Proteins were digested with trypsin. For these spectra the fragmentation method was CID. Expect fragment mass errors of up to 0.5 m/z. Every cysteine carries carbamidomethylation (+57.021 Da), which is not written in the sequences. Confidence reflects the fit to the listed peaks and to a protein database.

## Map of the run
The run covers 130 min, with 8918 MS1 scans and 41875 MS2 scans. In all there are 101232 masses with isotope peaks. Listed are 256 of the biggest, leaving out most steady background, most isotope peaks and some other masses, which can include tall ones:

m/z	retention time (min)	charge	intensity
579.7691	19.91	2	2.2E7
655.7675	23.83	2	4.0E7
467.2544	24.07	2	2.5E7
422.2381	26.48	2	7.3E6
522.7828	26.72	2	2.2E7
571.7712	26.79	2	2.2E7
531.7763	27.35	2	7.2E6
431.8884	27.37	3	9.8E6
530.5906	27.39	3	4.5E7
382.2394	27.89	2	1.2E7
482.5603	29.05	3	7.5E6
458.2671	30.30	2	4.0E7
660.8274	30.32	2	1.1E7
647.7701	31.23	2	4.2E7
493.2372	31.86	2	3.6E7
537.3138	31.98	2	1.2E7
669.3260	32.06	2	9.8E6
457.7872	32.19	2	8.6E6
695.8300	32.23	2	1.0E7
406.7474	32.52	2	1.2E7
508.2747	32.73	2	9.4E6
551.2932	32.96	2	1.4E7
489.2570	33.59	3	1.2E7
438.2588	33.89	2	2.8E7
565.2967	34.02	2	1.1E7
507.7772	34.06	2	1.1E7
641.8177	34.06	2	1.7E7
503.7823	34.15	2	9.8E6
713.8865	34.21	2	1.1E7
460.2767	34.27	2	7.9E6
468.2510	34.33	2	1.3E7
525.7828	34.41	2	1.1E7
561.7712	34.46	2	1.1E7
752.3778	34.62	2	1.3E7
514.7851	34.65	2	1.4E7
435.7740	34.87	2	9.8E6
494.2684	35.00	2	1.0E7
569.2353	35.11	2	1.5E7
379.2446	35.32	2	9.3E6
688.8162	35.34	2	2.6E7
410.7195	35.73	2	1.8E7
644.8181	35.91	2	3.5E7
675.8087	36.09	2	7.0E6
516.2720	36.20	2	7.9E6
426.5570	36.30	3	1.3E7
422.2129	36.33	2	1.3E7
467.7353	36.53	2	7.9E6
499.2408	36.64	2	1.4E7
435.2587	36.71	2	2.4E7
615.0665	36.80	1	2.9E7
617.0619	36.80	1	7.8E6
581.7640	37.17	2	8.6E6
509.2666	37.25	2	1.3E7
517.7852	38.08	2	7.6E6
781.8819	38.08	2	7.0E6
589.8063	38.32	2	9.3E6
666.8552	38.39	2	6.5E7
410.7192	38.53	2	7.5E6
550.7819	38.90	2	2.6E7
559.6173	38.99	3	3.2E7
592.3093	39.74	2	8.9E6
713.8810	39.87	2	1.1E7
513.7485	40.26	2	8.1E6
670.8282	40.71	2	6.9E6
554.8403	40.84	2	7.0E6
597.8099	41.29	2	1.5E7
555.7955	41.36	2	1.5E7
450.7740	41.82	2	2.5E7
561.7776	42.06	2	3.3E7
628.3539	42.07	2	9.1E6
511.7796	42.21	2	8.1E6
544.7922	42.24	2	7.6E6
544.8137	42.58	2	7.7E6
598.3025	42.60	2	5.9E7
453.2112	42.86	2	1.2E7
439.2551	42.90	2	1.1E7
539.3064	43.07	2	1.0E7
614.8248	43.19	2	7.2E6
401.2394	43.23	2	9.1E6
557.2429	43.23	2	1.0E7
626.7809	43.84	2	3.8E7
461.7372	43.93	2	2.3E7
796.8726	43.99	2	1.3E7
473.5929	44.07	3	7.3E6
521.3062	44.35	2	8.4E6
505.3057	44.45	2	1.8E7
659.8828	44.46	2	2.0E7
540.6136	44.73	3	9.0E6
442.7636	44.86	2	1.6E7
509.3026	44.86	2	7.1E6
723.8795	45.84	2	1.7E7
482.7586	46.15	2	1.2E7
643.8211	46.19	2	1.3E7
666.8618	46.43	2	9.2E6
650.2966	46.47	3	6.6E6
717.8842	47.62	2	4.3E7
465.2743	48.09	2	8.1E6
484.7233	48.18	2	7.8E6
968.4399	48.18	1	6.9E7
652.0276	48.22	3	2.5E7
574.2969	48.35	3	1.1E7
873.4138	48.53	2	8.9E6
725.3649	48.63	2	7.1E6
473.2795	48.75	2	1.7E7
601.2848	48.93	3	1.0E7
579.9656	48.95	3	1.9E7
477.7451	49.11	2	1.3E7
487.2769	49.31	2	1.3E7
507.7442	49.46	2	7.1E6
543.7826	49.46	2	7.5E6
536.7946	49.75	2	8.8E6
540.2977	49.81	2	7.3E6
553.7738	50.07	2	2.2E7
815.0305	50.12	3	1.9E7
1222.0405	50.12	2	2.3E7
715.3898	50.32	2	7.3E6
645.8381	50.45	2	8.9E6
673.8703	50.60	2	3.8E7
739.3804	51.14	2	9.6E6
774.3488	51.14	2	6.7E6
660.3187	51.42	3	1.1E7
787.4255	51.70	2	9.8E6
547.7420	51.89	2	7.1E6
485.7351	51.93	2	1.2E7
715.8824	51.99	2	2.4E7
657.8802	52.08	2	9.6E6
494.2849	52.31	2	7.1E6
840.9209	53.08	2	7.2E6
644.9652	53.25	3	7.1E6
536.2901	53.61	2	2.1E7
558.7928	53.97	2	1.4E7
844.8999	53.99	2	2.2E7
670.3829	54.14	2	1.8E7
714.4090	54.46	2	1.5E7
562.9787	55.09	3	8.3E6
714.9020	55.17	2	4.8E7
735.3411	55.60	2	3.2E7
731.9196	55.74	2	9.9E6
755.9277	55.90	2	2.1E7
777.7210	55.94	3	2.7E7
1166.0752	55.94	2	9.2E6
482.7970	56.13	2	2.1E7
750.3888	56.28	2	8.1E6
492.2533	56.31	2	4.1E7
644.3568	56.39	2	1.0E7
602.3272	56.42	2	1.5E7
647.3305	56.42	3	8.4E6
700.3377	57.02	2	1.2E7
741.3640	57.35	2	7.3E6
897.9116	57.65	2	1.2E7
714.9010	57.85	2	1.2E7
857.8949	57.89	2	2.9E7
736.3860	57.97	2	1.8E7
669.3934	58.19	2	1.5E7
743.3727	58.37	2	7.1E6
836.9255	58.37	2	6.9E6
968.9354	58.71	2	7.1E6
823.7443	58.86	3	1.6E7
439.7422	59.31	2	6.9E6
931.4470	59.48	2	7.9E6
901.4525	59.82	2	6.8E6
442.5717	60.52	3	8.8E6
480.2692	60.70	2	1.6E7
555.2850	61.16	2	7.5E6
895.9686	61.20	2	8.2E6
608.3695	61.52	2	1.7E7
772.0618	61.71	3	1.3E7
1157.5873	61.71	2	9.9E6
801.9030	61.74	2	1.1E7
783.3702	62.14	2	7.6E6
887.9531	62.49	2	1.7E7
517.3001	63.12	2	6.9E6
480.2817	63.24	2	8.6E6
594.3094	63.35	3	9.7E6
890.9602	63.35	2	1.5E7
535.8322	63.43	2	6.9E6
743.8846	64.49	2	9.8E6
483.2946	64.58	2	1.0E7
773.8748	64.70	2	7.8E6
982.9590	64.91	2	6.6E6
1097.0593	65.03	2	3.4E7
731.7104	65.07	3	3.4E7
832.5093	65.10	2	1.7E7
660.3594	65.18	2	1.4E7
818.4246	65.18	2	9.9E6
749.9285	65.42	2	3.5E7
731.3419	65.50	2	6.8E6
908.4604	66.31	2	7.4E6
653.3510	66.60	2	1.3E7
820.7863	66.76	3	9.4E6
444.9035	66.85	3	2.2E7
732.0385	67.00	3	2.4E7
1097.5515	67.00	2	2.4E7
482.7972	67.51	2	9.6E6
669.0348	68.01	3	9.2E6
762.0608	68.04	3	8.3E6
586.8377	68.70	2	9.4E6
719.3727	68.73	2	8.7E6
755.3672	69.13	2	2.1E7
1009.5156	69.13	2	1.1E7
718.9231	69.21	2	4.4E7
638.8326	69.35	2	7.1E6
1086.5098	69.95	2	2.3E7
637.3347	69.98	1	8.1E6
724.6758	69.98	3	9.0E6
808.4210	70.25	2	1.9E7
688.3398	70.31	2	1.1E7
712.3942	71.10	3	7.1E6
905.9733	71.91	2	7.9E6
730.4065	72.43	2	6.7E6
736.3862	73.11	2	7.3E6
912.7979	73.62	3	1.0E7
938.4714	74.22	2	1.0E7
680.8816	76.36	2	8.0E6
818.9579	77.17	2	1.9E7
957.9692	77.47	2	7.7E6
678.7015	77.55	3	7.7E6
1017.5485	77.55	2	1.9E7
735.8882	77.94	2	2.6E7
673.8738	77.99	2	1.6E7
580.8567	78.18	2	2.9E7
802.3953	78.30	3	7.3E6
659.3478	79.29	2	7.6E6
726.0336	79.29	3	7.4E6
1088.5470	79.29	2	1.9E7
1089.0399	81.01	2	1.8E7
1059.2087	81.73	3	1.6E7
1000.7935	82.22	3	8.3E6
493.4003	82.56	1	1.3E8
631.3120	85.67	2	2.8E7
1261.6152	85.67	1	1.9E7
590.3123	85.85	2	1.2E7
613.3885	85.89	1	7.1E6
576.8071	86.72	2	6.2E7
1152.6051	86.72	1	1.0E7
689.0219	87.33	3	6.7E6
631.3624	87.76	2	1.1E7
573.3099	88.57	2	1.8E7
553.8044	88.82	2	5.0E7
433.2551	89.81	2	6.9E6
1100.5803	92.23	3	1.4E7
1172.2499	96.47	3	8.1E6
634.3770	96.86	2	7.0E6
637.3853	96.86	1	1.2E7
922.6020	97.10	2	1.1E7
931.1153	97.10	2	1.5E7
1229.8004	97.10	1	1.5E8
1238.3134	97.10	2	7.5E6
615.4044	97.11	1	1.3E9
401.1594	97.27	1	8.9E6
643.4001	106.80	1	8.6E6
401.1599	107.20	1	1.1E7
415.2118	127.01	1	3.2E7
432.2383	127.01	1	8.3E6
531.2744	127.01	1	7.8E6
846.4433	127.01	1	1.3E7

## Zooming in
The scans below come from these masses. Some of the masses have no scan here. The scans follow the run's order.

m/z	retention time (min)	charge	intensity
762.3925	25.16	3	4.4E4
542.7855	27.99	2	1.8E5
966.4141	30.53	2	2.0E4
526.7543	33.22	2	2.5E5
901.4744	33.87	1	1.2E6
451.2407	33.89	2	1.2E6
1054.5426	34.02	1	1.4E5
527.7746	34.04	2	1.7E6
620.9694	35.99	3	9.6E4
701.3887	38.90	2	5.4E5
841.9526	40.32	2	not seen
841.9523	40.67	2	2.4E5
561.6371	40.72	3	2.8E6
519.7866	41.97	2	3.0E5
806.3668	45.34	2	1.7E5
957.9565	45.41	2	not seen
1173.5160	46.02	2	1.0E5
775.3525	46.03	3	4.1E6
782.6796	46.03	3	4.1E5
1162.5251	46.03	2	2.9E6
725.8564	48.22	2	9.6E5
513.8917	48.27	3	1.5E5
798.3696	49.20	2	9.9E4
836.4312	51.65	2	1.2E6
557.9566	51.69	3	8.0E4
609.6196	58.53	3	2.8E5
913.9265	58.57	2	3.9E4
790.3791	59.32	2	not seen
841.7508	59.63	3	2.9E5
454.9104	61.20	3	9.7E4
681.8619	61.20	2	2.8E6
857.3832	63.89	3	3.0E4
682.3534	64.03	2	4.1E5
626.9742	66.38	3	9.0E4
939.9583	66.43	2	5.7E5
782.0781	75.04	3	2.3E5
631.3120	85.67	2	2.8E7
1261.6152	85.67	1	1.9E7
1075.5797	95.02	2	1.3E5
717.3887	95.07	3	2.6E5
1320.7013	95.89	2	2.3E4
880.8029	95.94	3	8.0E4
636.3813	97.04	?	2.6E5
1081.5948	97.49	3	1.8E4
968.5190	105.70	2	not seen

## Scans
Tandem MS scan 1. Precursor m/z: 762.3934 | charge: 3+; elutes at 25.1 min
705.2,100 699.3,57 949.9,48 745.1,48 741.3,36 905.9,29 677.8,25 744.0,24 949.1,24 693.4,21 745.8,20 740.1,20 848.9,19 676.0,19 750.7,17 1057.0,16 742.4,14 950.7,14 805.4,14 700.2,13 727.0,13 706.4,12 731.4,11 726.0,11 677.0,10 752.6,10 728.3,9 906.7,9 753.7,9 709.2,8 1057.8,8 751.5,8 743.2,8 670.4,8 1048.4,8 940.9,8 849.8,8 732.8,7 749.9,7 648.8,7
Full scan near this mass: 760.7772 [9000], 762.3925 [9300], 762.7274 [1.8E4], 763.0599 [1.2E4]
Call: TASQSNSQQGAANANATVKPALR
Match confidence: 90%
Other candidates: none found
Labelled peaks: {"y13++": 648.8, "y14++": 677.8, "y15++": 741.3, "y16++": 805.4, "y17++": 848.9, "y18++": 905.9, "y19++": 949.9, "y21++": 1057.0, "y21+++": 705.2}

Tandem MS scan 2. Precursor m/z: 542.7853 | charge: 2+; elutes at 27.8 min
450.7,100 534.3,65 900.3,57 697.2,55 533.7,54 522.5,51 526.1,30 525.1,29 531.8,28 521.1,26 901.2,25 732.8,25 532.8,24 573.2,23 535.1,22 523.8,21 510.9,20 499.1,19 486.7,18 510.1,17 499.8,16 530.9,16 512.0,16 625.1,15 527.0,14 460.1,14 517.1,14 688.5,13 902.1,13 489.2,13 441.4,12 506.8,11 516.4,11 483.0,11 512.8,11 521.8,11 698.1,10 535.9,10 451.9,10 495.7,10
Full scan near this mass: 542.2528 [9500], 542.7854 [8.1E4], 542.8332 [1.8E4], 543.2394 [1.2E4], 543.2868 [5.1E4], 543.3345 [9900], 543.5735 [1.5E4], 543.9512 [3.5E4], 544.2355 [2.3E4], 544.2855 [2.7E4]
Call: SPPTELPTSR
Match confidence: 90%
Other candidates: none found
Labelled peaks: {"y4": 460.1, "y5": 573.2, "y8": 900.3, "y8++": 450.7, "b6": 625.1, "parent-H2O++": 533.7, "y8 isotope": 901.2}

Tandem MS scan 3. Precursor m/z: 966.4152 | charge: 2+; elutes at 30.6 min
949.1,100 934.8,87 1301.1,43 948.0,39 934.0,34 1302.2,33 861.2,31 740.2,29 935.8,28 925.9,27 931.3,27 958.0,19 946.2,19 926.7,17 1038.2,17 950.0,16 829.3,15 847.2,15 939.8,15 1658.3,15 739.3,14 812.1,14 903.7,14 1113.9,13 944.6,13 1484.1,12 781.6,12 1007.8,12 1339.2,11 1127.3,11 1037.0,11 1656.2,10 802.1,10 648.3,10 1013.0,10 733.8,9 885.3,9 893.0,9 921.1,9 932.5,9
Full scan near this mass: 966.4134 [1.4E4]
Call: (pyro)-QVPEQNGM(ox)THYEAGDTR
Match confidence: 90%
Other candidates: none found
Labelled peaks: {"y6": 648.3, "y8": 948.0, "y15++": 861.2, "y8-NH3": 931.3}

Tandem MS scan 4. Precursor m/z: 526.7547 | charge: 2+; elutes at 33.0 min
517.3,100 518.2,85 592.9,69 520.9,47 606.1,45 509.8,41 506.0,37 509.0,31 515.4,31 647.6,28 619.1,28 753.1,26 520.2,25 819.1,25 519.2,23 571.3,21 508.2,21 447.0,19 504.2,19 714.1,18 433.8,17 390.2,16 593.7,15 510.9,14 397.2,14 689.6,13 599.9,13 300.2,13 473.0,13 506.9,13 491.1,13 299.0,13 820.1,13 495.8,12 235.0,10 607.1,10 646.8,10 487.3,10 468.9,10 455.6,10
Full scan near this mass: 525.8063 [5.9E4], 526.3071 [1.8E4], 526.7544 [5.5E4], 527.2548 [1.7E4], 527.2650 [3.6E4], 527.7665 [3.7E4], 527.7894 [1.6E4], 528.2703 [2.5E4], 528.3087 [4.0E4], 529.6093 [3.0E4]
Call: ADLFSESQR
Match confidence: 99%
Other candidates: none found
Labelled peaks: {"y3": 390.2, "y5": 606.1, "y6": 753.1, "y7++": 433.8, "y8++": 491.1, "b3": 300.2, "b4": 447.0, "parent-H2O++": 517.3, "y5 isotope": 607.1}

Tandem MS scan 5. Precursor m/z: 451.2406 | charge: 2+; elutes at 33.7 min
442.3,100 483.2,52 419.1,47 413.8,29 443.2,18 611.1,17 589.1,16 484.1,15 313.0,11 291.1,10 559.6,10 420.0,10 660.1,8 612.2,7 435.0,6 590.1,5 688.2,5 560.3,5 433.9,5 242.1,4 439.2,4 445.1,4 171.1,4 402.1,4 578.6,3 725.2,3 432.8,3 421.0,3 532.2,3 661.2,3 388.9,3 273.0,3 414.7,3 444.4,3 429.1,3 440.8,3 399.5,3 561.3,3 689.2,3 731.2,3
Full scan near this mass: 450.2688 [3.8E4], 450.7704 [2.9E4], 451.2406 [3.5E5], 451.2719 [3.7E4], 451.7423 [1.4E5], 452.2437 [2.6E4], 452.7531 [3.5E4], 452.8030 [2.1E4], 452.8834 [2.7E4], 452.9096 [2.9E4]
Call: GIAAGLQNTG
Match confidence: 99%
Other candidates: none found
Labelled peaks: {"y3": 291.1, "y4": 419.1, "y5": 532.2, "y6": 589.1, "y7": 660.1, "y8": 731.2, "b2": 171.1, "b3": 242.1, "b4": 313.0, "b6": 483.2, "b7": 611.1, "b8": 725.2, "y3-H2O": 273.0, "y4-NH3": 402.1, "parent-H2O++": 442.3, "y4 isotope": 420.0, "b6 isotope": 484.1, "y6 isotope": 590.1, "b7 isotope": 612.2, "y7 isotope": 661.2}

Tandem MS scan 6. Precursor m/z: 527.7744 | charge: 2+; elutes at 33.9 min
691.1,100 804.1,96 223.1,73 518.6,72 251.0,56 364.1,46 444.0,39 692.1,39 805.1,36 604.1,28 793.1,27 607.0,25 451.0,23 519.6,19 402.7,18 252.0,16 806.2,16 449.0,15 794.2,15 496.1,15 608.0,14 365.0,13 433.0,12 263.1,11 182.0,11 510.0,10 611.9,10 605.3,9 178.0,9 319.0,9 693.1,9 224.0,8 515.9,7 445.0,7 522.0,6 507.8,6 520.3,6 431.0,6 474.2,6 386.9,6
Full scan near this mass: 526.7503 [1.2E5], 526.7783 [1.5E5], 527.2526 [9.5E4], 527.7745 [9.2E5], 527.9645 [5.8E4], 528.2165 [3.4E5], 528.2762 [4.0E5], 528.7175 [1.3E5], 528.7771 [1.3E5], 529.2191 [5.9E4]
Call: SYISGDALTK
Match confidence: 90%
Other candidates: none found
Labelled peaks: {"y6": 604.1, "y7": 691.1, "y8": 804.1, "y8++": 402.7, "b2": 251.0, "b3": 364.1, "b4": 451.0, "b5": 507.8, "b4-H2O": 433.0, "a2": 223.1, "parent-H2O++": 518.6, "b3 isotope": 365.0, "y6 isotope": 605.3, "y7 isotope": 692.1, "y8 isotope": 805.1}

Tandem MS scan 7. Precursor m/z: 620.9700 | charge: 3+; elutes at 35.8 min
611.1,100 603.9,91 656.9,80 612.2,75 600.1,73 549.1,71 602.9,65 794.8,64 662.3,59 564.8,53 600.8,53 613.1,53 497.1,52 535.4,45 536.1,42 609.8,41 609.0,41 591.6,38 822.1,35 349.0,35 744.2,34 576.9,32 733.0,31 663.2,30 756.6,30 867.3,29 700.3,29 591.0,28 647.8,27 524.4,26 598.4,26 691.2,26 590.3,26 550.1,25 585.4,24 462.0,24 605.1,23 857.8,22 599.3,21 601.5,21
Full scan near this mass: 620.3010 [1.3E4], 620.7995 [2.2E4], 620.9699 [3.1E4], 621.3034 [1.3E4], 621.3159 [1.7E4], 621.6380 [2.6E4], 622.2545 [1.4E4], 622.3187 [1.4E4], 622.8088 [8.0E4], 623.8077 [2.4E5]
Call: HIGTQSGGM(ox)DQAISIMAK
Match confidence: 99%
Other candidates: none found
Labelled peaks: {"y3": 349.0, "y4": 462.0, "y5": 549.1, "y6": 662.3, "b11++": 564.8, "b12++": 600.1, "b13++": 656.9, "b14++": 700.3, "b15++": 756.6, "b16++": 822.1, "b17++": 857.8, "b9-H2O": 867.3, "b13-H2O++": 647.8, "b14-H2O++": 691.2, "y11++ or b12-H2O++": 591.0, "y5 isotope": 550.1, "y6 isotope": 663.2}

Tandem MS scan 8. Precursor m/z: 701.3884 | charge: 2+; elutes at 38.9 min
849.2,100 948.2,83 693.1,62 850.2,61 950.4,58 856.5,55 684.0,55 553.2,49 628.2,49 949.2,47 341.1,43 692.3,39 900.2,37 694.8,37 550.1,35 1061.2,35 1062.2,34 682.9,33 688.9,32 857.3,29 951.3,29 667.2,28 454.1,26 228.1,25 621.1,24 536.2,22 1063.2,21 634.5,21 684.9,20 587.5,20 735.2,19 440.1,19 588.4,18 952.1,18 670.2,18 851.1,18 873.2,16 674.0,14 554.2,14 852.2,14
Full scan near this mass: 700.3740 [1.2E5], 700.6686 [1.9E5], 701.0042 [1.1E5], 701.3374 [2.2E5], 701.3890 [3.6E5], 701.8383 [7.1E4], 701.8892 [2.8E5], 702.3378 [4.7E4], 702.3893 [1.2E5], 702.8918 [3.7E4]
Call: LNILVNNAGGTTSK
Match confidence: 99%
Other candidates: none found
Labelled peaks: {"y6": 550.1, "y7": 621.1, "y8": 735.2, "y9": 849.2, "y10": 948.2, "y11": 1061.2, "b2": 228.1, "b3": 341.1, "b4": 454.1, "b5": 553.2, "b6": 667.2, "b5-NH3": 536.2, "parent-H2O++": 692.3, "parent-NH3++": 693.1, "b5 isotope": 554.2, "y9 isotope": 850.2, "y10 isotope": 949.2}

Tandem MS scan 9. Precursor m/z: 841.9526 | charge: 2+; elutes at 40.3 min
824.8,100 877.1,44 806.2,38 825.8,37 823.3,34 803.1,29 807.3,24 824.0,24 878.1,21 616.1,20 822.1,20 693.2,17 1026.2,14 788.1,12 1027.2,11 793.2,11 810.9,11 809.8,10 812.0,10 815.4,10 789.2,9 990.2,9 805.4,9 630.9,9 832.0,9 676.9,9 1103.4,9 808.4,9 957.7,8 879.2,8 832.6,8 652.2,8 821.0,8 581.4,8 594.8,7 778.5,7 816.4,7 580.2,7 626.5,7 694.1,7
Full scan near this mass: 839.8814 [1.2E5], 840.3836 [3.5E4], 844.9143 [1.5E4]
Call: unassigned

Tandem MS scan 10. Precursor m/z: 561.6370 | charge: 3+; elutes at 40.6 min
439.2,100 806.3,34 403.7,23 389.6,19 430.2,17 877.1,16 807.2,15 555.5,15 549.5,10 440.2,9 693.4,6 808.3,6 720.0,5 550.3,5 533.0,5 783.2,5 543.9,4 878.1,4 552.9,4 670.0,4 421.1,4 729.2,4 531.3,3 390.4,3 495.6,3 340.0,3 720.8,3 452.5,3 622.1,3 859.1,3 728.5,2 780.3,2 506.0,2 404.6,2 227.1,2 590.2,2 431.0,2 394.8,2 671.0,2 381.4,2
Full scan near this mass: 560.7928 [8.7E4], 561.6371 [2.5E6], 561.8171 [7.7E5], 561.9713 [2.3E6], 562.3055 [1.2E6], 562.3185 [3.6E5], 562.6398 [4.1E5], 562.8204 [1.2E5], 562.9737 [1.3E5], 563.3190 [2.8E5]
Call: LLESHLIPSASTAESK
Match confidence: 85%
Other candidates: none found
Labelled peaks: {"y6": 622.1, "y8": 780.3, "y9": 877.1, "y9++": 439.2, "b2": 227.1, "b7": 806.3, "b7++": 403.7, "b8++": 452.5, "b10++": 531.3, "y9-H2O++": 430.2, "b7 isotope": 807.2, "y9 isotope": 878.1}

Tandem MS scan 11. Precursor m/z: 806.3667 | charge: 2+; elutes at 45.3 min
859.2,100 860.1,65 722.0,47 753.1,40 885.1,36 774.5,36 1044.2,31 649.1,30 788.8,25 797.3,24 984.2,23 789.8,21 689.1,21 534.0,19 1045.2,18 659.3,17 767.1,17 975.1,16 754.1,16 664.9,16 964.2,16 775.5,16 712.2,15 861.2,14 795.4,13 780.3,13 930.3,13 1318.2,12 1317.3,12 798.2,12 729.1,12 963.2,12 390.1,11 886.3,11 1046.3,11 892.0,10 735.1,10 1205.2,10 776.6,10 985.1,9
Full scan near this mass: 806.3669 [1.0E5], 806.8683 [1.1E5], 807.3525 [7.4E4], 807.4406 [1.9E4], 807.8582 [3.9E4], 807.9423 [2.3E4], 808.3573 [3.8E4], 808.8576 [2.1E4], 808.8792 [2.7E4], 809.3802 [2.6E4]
Call: FM(ox)LCGGAPLSGDSQR
Match confidence: 90%
Other candidates: none found
Labelled peaks: {"y6": 649.1, "y8": 859.2, "y9": 930.3, "y11": 1044.2, "y13": 1317.3, "y13++": 659.3, "b7": 753.1, "b9": 963.2, "b7-H2O": 735.1, "y3 or b3-H2O": 390.1, "parent-H2O++": 797.3, "b7 isotope": 754.1, "y8 isotope": 860.1, "y11 isotope": 1045.2, "y13 isotope": 1318.2}

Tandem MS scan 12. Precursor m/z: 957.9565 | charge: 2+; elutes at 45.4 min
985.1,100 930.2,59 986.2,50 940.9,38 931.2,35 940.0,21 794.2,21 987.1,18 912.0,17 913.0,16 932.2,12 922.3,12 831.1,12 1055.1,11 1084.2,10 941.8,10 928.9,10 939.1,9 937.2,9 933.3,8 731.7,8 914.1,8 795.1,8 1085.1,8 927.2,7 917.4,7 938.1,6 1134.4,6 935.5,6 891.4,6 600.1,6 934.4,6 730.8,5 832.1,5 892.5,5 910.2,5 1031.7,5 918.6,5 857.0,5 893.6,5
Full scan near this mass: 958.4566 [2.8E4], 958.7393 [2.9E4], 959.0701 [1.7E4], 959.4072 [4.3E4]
Call: AAQCTADLVPQCPDQLK
Match confidence: 90%
Other candidates: none found
Labelled peaks: {"y5": 600.1, "y8": 985.1, "y9": 1084.2, "y16++": 922.3, "b8": 831.1, "b9": 930.2, "b9-H2O": 912.0, "b8 isotope": 832.1, "b9 isotope": 931.2, "y8 isotope": 986.2, "y9 isotope": 1085.1}

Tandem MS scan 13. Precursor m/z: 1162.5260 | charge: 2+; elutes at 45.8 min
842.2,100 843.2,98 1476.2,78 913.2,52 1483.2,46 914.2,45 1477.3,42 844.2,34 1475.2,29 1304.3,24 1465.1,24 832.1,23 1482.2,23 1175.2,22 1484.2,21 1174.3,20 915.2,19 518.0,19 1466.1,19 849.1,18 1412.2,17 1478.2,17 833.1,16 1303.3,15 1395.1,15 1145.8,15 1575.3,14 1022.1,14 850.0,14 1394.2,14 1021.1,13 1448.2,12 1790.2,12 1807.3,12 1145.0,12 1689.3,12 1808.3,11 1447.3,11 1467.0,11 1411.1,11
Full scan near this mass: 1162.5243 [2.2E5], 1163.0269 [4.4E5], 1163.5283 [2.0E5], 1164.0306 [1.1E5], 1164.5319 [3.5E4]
Call: YGQDATNVGDEGGFAPNIQENK
Match confidence: 90%
Other candidates: none found
Labelled peaks: {"y4": 518.0, "y7": 842.2, "y8": 913.2, "y11": 1174.3, "y12": 1303.3, "y14": 1475.2, "b8": 849.1, "b10": 1021.1, "b14": 1411.1, "b15": 1482.2, "b8-NH3": 832.1, "b14-NH3": 1394.2, "b8-NH3 isotope": 833.1, "b14-NH3 isotope": 1395.1}

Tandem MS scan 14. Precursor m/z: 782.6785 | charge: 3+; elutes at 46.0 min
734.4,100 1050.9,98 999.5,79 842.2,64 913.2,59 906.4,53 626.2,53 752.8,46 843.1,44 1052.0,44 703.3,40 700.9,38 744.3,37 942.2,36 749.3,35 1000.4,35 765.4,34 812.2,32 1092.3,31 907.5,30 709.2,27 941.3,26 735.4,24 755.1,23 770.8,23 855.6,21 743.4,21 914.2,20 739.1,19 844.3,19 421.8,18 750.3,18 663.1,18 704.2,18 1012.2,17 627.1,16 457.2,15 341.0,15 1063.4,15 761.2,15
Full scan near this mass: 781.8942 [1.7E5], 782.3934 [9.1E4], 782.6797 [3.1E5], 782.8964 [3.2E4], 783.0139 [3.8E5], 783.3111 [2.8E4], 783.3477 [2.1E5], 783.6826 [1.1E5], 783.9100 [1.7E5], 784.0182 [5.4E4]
Call: YGQDATNVGDEGGFAPNIQENK plus a sodium ion in place of a proton (+21.982 Da), site not determined
Match confidence: 90%
Other candidates: none found
Labelled peaks: {"y7": 842.2, "y7++": 421.8, "y8": 913.2, "y8++": 457.2, "y12++": 663.1, "y14++": 749.3, "y16++": 855.6, "y18++": 942.2, "y19++": 999.5, "y20++": 1063.4, "y21++": 1092.3, "b15++": 752.8, "y17++ or b9": 906.4, "y7 isotope": 843.1, "y8 isotope": 914.2}

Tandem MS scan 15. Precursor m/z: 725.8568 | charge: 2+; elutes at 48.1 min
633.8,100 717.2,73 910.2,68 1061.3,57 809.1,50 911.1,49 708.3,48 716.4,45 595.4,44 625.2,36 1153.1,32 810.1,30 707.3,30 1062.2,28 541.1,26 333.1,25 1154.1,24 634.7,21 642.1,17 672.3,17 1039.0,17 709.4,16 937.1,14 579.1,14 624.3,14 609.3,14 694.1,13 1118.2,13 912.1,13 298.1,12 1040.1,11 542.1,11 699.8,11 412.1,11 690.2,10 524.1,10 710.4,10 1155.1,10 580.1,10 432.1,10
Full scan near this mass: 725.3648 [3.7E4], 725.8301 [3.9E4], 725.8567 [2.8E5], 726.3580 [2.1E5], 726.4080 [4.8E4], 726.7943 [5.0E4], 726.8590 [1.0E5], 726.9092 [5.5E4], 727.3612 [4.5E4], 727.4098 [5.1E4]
Call: ALLNETN(deam)DFVADK
Match confidence: 98%
Other candidates: none found
Labelled peaks: {"y3": 333.1, "y4": 432.1, "y5": 579.1, "y6": 694.1, "y7": 809.1, "y8": 910.2, "y9": 1039.0, "y10": 1153.1, "y11++": 633.8, "y12++": 690.2, "b3": 298.1, "b4": 412.1, "b5": 541.1, "b6": 642.1, "b10": 1118.2, "b5-NH3": 524.1, "parent-H2O++": 716.4, "b5 isotope": 542.1, "y7 isotope": 810.1, "y8 isotope": 911.1, "y9 isotope": 1040.1, "y10 isotope": 1154.1}

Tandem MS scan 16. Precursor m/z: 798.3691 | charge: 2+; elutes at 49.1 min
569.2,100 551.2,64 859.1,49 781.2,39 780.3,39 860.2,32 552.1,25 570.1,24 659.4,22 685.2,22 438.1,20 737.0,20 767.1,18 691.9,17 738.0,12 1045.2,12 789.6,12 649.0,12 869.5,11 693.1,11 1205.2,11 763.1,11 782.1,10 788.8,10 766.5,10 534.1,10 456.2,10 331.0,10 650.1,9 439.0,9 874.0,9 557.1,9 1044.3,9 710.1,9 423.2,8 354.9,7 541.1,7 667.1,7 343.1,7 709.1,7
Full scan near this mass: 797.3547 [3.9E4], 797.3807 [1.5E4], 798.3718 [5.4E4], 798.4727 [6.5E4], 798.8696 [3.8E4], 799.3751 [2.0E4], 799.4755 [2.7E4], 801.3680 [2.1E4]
Relative to scan 11, this peptide measures about 16.00 Da lighter. The peaks in common include that scan's y6, y8, y11 and y13++. Moved by the same mass: scan 11's b7 to 737.0.
Call: FMLCGGAPLSGDSQR
Match confidence: 90%
Other candidates: none found
Labelled peaks: {"y6": 649.0, "y8": 859.1, "y11": 1044.3, "y13++": 659.4, "b7": 737.0, "b4-H2O": 534.1, "a7": 709.1, "b7 isotope": 738.0, "y8 isotope": 860.2}

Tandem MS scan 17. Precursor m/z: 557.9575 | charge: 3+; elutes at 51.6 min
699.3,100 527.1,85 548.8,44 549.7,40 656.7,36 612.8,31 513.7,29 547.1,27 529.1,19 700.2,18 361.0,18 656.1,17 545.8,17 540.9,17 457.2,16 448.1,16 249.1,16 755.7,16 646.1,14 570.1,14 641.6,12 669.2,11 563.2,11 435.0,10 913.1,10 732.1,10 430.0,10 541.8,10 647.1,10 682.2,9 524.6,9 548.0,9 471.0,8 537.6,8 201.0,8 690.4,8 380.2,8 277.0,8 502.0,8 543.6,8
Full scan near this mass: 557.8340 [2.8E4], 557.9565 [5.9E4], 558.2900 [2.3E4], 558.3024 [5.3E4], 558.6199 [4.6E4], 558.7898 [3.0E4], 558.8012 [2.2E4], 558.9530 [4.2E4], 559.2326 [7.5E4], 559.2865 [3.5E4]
Call: VQLEDDNVLVVSGER
Match confidence: 90%
Other candidates: none found
Labelled peaks: {"y3": 361.0, "y4": 448.1, "y5": 547.1, "y6": 646.1, "y7++": 380.2, "b8++": 457.2, "b9++": 513.7, "b10++": 563.2, "b11++": 612.8, "b12++": 656.7, "y5-H2O": 529.1, "b6-H2O": 682.2, "y4-H2O or y8++": 430.0, "y5 isotope": 548.0}

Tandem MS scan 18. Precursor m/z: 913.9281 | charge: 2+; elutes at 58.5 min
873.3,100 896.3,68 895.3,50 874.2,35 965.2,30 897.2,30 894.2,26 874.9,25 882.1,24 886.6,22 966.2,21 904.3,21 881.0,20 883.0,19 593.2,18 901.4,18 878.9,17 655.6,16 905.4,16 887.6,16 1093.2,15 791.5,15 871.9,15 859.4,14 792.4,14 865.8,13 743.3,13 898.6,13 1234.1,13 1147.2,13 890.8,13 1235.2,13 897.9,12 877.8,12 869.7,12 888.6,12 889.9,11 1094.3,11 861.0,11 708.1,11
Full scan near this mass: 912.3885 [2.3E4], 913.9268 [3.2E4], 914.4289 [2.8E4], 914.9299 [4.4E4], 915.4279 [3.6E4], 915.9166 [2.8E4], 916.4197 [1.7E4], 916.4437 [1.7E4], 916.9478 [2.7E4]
Call: SSSDDELKAWDAEFVK
Match confidence: 90%
Other candidates: none found
Labelled peaks: {"y5": 593.2, "y6": 708.1, "y7": 894.2, "y8": 965.2, "y9": 1093.2, "b11": 1234.1, "y8 isotope": 966.2, "y9 isotope": 1094.3, "b11 isotope": 1235.2}

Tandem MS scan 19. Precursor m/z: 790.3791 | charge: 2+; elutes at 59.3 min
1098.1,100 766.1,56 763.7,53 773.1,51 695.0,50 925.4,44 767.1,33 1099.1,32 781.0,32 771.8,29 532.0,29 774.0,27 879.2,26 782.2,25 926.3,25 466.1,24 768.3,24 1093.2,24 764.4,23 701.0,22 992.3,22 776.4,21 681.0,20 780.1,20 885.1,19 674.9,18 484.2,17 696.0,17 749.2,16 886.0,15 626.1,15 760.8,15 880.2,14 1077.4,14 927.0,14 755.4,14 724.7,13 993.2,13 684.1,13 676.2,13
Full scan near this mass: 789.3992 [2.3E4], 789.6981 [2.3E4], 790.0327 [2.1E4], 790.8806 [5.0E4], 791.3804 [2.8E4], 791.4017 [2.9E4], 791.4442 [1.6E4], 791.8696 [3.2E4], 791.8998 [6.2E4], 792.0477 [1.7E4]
Call: SNEWALLAYNQDR
Match confidence: 90%
Other candidates: none found
Labelled peaks: {"y4": 532.0, "y5": 695.0, "y6": 766.1, "y7": 879.2, "y8": 992.3, "b6": 701.0, "b8": 885.1, "b6-NH3": 684.1, "parent-H2O++": 781.0, "y5 isotope": 696.0, "y6 isotope": 767.1, "y7 isotope": 880.2, "y8 isotope": 993.2}

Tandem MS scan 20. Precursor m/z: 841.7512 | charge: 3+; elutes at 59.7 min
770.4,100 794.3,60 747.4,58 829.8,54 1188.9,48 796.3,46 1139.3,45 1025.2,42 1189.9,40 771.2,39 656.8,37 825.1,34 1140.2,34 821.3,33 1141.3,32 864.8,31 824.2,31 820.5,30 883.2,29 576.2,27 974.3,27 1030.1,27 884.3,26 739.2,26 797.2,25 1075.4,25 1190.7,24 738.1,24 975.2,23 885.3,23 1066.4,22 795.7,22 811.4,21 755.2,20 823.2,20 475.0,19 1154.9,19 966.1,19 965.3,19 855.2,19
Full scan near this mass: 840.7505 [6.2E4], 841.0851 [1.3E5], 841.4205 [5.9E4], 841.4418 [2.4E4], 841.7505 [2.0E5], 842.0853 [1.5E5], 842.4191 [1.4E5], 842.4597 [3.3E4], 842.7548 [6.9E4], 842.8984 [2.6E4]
Call: THTQDATPLTLGQEFSGYTTQVK
Match confidence: 99%
Other candidates: none found
Labelled peaks: {"y4": 475.0, "y5": 576.2, "y6": 739.2, "y7": 796.3, "y8": 883.2, "b7": 755.2, "b9": 965.3, "b10": 1066.4, "b14++": 747.4, "b15++": 821.3, "b16++": 864.8, "b18++": 974.3, "b19++": 1025.2, "b20++": 1075.4, "b21++": 1139.3, "b22++": 1188.9, "b7-NH3 or b14-H2O++": 738.1, "y7 isotope": 797.2}

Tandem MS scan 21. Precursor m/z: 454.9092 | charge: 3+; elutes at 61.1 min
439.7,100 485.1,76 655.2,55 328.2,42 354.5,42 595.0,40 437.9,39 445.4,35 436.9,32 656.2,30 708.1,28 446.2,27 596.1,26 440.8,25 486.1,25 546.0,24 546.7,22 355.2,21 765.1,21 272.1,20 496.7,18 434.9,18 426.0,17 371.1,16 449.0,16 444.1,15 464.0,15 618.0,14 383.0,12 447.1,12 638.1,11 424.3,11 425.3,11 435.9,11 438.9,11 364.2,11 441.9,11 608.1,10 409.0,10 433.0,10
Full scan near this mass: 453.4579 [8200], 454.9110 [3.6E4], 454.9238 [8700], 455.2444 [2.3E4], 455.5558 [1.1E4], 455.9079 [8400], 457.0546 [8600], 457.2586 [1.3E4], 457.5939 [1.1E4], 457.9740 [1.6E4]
Call: FFDNAIGINVPR
Match confidence: 99%
Other candidates: none found
Labelled peaks: {"y2": 272.1, "y3": 371.1, "y4": 485.1, "y6": 655.2, "y6++": 328.2, "y11++": 608.1, "b5": 595.0, "b6": 708.1, "b6++": 354.5, "b7": 765.1, "b7++": 383.0, "b8++": 439.7, "b9++": 496.7, "b10++": 546.0, "parent-H2O+++": 449.0, "y4 isotope": 486.1, "y6 isotope": 656.2}

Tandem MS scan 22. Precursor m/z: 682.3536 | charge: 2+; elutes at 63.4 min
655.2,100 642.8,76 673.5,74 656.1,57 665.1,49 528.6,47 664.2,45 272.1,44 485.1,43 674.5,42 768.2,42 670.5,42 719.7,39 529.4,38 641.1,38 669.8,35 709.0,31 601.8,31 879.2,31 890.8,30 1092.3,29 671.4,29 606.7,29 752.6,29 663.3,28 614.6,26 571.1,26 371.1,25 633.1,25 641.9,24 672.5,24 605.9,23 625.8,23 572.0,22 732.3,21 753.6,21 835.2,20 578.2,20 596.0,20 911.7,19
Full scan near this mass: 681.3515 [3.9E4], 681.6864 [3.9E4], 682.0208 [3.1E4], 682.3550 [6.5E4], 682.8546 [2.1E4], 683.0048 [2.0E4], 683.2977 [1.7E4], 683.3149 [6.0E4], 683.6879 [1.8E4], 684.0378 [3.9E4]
Call: FFDN(deam)AIGINVPR
Match confidence: 50%
Other candidates: none found
Labelled peaks: {"y2": 272.1, "y3": 371.1, "y4": 485.1, "y6": 655.2, "y7": 768.2, "b5": 596.0, "b6": 709.0, "b8": 879.2, "b10": 1092.3, "b5-H2O": 578.2, "parent-H2O++": 673.5, "y6 isotope": 656.1}

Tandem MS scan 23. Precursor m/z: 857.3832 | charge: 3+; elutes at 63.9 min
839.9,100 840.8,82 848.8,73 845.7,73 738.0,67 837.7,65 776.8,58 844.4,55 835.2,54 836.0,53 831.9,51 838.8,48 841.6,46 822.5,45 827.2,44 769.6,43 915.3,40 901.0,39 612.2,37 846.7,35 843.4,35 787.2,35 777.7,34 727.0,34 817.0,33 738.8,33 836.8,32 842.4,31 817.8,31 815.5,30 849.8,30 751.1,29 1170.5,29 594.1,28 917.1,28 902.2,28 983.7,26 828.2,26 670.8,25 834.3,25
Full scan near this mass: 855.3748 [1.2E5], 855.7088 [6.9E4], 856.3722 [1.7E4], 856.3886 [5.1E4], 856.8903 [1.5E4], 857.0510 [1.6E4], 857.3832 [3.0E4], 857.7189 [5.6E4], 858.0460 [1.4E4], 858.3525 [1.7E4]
Call: no reliable match

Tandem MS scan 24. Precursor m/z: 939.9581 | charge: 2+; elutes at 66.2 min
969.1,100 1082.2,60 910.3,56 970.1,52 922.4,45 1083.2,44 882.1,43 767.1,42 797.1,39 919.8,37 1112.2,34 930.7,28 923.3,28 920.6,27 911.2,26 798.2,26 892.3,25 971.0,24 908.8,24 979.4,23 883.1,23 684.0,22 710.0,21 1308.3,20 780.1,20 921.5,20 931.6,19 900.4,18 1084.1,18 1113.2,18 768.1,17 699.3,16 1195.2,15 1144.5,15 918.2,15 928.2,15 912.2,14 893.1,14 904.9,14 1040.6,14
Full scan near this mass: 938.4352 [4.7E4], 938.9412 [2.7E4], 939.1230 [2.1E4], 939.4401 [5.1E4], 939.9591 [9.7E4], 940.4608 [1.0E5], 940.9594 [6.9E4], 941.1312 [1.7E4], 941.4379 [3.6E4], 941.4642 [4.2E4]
Call: INDEVLLLSDGN(deam)GDFTR
Match confidence: 85%
Other candidates: none found
Labelled peaks: {"y6": 710.0, "y7": 767.1, "y8": 882.1, "y9": 969.1, "y10": 1082.2, "y11": 1195.2, "y12": 1308.3, "b6": 684.0, "b7": 797.1, "b8": 910.3, "b10": 1112.2, "b7-NH3": 780.1, "b8-H2O": 892.3, "parent-H2O++": 930.7, "y7 isotope": 768.1, "b7 isotope": 798.2, "y8 isotope": 883.1, "b8-H2O isotope": 893.1, "b8 isotope": 911.2, "y9 isotope": 970.1, "y10 isotope": 1083.2, "b10 isotope": 1113.2}

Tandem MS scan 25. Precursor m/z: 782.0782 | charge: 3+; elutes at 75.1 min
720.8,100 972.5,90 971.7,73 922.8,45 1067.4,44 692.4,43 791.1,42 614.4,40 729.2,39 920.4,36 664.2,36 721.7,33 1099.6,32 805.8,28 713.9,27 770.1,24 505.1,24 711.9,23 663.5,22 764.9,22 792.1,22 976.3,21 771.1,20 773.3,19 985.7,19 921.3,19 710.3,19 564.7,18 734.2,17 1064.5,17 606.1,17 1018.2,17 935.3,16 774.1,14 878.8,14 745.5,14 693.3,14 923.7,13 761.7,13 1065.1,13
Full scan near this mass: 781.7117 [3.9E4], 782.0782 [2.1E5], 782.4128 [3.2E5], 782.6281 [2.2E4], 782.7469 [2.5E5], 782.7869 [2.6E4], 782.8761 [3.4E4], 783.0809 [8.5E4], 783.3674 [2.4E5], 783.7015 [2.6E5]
Call: none found

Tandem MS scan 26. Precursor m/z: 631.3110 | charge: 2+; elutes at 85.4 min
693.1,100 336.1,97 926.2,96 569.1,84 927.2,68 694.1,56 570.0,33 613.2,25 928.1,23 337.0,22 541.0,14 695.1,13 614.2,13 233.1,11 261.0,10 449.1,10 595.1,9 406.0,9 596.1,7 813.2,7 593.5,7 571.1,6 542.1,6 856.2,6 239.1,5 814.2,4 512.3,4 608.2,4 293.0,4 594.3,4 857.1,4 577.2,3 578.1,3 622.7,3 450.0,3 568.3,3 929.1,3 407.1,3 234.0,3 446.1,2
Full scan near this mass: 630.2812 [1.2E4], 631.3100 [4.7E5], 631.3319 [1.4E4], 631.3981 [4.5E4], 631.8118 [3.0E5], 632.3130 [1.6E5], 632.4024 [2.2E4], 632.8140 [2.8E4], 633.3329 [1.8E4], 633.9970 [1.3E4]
Call: YELYPFIPYG
Match confidence: 99%
Other candidates: none found
Labelled peaks: {"y3": 336.1, "y4": 449.1, "y6": 693.1, "y7": 856.2, "b2": 293.0, "b3": 406.0, "b4": 569.1, "b6": 813.2, "b7": 926.2, "a4": 541.0, "b3 isotope": 407.1, "y4 isotope": 450.0, "b4 isotope": 570.0, "y6 isotope": 694.1, "b6 isotope": 814.2, "y7 isotope": 857.1, "b7 isotope": 927.2}

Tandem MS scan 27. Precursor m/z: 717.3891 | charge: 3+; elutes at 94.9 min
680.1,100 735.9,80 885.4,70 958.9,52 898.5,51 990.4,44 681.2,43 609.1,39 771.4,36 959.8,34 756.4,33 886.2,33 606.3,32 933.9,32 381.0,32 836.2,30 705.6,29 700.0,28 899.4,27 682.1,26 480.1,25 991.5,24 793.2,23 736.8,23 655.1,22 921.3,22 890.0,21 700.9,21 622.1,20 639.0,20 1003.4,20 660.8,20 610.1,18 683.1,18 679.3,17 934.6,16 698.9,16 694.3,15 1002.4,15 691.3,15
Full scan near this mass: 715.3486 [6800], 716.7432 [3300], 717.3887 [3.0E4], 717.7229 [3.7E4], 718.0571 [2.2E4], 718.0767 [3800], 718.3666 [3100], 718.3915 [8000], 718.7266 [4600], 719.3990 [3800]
Call: GILAGNIFDLGSAQLAEVFSK
Match confidence: 99%
Other candidates: none found
Labelled peaks: {"y3": 381.0, "y4": 480.1, "y5": 609.1, "y6": 680.1, "y7": 793.2, "y8": 921.3, "y14++": 756.4, "y17++": 898.5, "y18++": 933.9, "y19++": 990.4, "b7": 639.0, "b14++": 679.3, "b15++": 735.9, "b16++": 771.4, "b17++": 836.2, "b18++": 885.4, "b19++": 958.9, "b20++": 1002.4, "b7-NH3": 622.1, "b13-H2O++": 606.3, "y5 isotope": 610.1, "y6 isotope": 681.2}

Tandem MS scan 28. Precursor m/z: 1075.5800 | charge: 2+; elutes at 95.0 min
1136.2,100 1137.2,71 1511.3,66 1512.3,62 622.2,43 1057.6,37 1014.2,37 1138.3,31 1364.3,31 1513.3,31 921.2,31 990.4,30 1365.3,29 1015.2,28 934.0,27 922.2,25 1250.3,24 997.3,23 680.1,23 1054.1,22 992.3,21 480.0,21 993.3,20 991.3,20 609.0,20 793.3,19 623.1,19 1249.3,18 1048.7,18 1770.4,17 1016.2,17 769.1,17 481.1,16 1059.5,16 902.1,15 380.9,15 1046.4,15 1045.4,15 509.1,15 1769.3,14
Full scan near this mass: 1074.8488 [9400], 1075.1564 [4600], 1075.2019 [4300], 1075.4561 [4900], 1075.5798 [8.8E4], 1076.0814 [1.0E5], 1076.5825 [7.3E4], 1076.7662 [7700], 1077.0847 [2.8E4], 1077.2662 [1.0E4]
Same neutral mass as scan 27, in a different charge state and at about the same time. Shared peaks include that scan's y3, y4, y5, y6, y7, y8, y18++ and y19++.
Call: GILAGNIFDLGSAQLAEVFSK
Match confidence: 99%
Other candidates: none found
Labelled peaks: {"y3": 380.9, "y4": 480.0, "y5": 609.0, "y6": 680.1, "y7": 793.3, "y8": 921.2, "y9": 992.3, "y11": 1136.2, "y12": 1249.3, "y13": 1364.3, "y14": 1511.3, "y18++": 934.0, "y19++": 990.4, "b10": 1014.2, "b6-NH3": 509.1, "b7-NH3": 622.2, "b8-NH3": 769.1, "b10-NH3": 997.3, "b7-NH3 isotope": 623.1, "b10 isotope": 1015.2, "y11 isotope": 1137.2, "y13 isotope": 1365.3, "y14 isotope": 1512.3}

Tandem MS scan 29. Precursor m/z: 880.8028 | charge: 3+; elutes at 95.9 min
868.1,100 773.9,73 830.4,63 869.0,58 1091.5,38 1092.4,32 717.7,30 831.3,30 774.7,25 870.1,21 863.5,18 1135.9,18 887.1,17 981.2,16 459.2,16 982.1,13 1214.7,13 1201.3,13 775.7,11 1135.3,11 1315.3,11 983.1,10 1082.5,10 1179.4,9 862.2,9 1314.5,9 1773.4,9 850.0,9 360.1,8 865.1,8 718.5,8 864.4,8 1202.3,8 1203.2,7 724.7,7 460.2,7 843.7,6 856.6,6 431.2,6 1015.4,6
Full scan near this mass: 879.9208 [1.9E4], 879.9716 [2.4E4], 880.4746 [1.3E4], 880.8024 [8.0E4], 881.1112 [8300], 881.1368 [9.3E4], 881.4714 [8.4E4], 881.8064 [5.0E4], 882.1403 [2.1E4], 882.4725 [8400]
Call: VIFVPDYNVSVAELLIPASELSQH
Match confidence: 60%
Other candidates: none found
Labelled peaks: {"y8": 868.1, "y9": 981.2, "y20++": 1091.5, "y22++": 1214.7, "b3": 360.1, "b4": 459.2, "b13++": 717.7, "b14++": 773.9, "b15++": 830.4, "b16++": 887.1, "b21++": 1135.9, "b22++": 1179.4, "y20-H2O++": 1082.5, "a4": 431.2, "b4 isotope": 460.2, "y8 isotope": 869.0}

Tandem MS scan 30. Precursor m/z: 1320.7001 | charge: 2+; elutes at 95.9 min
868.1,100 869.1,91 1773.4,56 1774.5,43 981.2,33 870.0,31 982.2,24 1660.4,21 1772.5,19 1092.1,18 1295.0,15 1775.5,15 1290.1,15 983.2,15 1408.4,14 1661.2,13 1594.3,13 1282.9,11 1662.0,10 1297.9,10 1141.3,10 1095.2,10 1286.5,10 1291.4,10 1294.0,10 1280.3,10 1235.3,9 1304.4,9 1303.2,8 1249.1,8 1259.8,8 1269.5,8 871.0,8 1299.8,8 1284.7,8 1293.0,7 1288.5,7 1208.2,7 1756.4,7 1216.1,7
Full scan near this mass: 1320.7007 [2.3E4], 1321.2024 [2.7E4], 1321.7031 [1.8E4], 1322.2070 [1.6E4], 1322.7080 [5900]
Call: unidentified

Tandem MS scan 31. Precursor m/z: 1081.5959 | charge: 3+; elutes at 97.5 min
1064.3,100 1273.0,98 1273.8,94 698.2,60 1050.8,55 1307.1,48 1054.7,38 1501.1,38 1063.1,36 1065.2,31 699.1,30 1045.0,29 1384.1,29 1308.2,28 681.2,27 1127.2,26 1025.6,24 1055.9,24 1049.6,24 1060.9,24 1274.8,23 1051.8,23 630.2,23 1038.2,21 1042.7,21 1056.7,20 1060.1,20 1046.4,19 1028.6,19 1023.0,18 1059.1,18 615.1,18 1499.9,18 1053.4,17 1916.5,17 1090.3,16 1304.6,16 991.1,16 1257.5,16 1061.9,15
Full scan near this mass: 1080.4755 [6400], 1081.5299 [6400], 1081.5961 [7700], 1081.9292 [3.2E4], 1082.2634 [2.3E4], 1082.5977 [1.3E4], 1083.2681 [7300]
Call: QSQVLAAPPVVPFAQPVVQLSEEVVTADVPK
Match confidence: 60%
Other candidates: none found
Labelled peaks: {"y6": 630.2, "y19++": 1028.6, "y24++": 1273.0, "b7": 698.2, "b24++": 1257.5, "b25++": 1307.1, "b7 isotope": 699.1}

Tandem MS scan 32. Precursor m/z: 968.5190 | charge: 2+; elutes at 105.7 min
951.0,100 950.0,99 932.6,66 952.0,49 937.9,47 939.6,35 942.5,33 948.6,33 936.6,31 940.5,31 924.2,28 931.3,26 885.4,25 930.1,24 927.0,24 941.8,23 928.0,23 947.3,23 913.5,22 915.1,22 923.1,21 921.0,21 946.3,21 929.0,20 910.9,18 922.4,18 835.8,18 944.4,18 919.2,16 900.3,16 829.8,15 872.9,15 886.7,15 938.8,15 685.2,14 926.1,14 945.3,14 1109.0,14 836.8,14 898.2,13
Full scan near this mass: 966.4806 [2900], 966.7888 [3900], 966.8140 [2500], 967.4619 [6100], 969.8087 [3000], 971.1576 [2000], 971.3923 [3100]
Call: not identified

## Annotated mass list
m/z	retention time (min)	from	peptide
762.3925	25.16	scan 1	TASQSNSQQGAANANATVKPALR
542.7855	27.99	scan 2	SPPTELPTSR
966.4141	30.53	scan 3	(pyro)-QVPEQNGM(ox)THYEAGDTR
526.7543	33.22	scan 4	ADLFSESQR
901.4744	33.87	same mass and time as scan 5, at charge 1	GIAAGLQNTG
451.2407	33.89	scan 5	GIAAGLQNTG
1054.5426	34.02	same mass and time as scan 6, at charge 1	SYISGDALTK
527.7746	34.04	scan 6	SYISGDALTK
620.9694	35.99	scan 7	HIGTQSGGM(ox)DQAISIMAK
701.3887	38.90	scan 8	LNILVNNAGGTTSK
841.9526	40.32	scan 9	unknown
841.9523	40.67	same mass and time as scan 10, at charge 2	LLESHLIPSASTAESK
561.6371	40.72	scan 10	LLESHLIPSASTAESK
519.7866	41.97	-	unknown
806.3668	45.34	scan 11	FM(ox)LCGGAPLSGDSQR
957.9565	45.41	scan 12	AAQCTADLVPQCPDQLK
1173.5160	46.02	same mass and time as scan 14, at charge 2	YGQDATNVGDEGGFAPNIQENK with a sodium ion in place of a proton (+21.982 Da); the site is not settled
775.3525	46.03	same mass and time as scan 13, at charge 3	YGQDATNVGDEGGFAPNIQENK
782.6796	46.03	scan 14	YGQDATNVGDEGGFAPNIQENK with a sodium ion in place of a proton (+21.982 Da); the site is not settled
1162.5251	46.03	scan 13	YGQDATNVGDEGGFAPNIQENK
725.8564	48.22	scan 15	ALLNETN(deam)DFVADK
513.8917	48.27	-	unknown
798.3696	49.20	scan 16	FMLCGGAPLSGDSQR
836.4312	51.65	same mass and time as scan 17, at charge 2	VQLEDDNVLVVSGER
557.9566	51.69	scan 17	VQLEDDNVLVVSGER
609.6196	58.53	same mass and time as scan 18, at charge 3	SSSDDELKAWDAEFVK
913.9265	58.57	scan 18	SSSDDELKAWDAEFVK
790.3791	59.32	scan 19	SNEWALLAYNQDR
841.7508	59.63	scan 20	THTQDATPLTLGQEFSGYTTQVK
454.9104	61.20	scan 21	FFDNAIGINVPR
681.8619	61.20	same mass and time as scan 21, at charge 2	FFDNAIGINVPR
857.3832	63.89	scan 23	unknown
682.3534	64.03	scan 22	FFDN(deam)AIGINVPR (only a guess)
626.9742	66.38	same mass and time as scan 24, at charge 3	INDEVLLLSDGN(deam)GDFTR
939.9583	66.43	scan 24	INDEVLLLSDGN(deam)GDFTR
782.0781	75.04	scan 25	unknown
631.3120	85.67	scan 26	YELYPFIPYG
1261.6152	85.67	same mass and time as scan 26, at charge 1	YELYPFIPYG
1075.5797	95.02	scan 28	GILAGNIFDLGSAQLAEVFSK
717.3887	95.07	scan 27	GILAGNIFDLGSAQLAEVFSK
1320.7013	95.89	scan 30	unknown
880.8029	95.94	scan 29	VIFVPDYNVSVAELLIPASELSQH (uncertain)
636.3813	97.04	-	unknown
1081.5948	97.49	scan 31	QSQVLAAPPVVPFAQPVVQLSEEVVTADVPK (uncertain)
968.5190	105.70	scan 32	unknown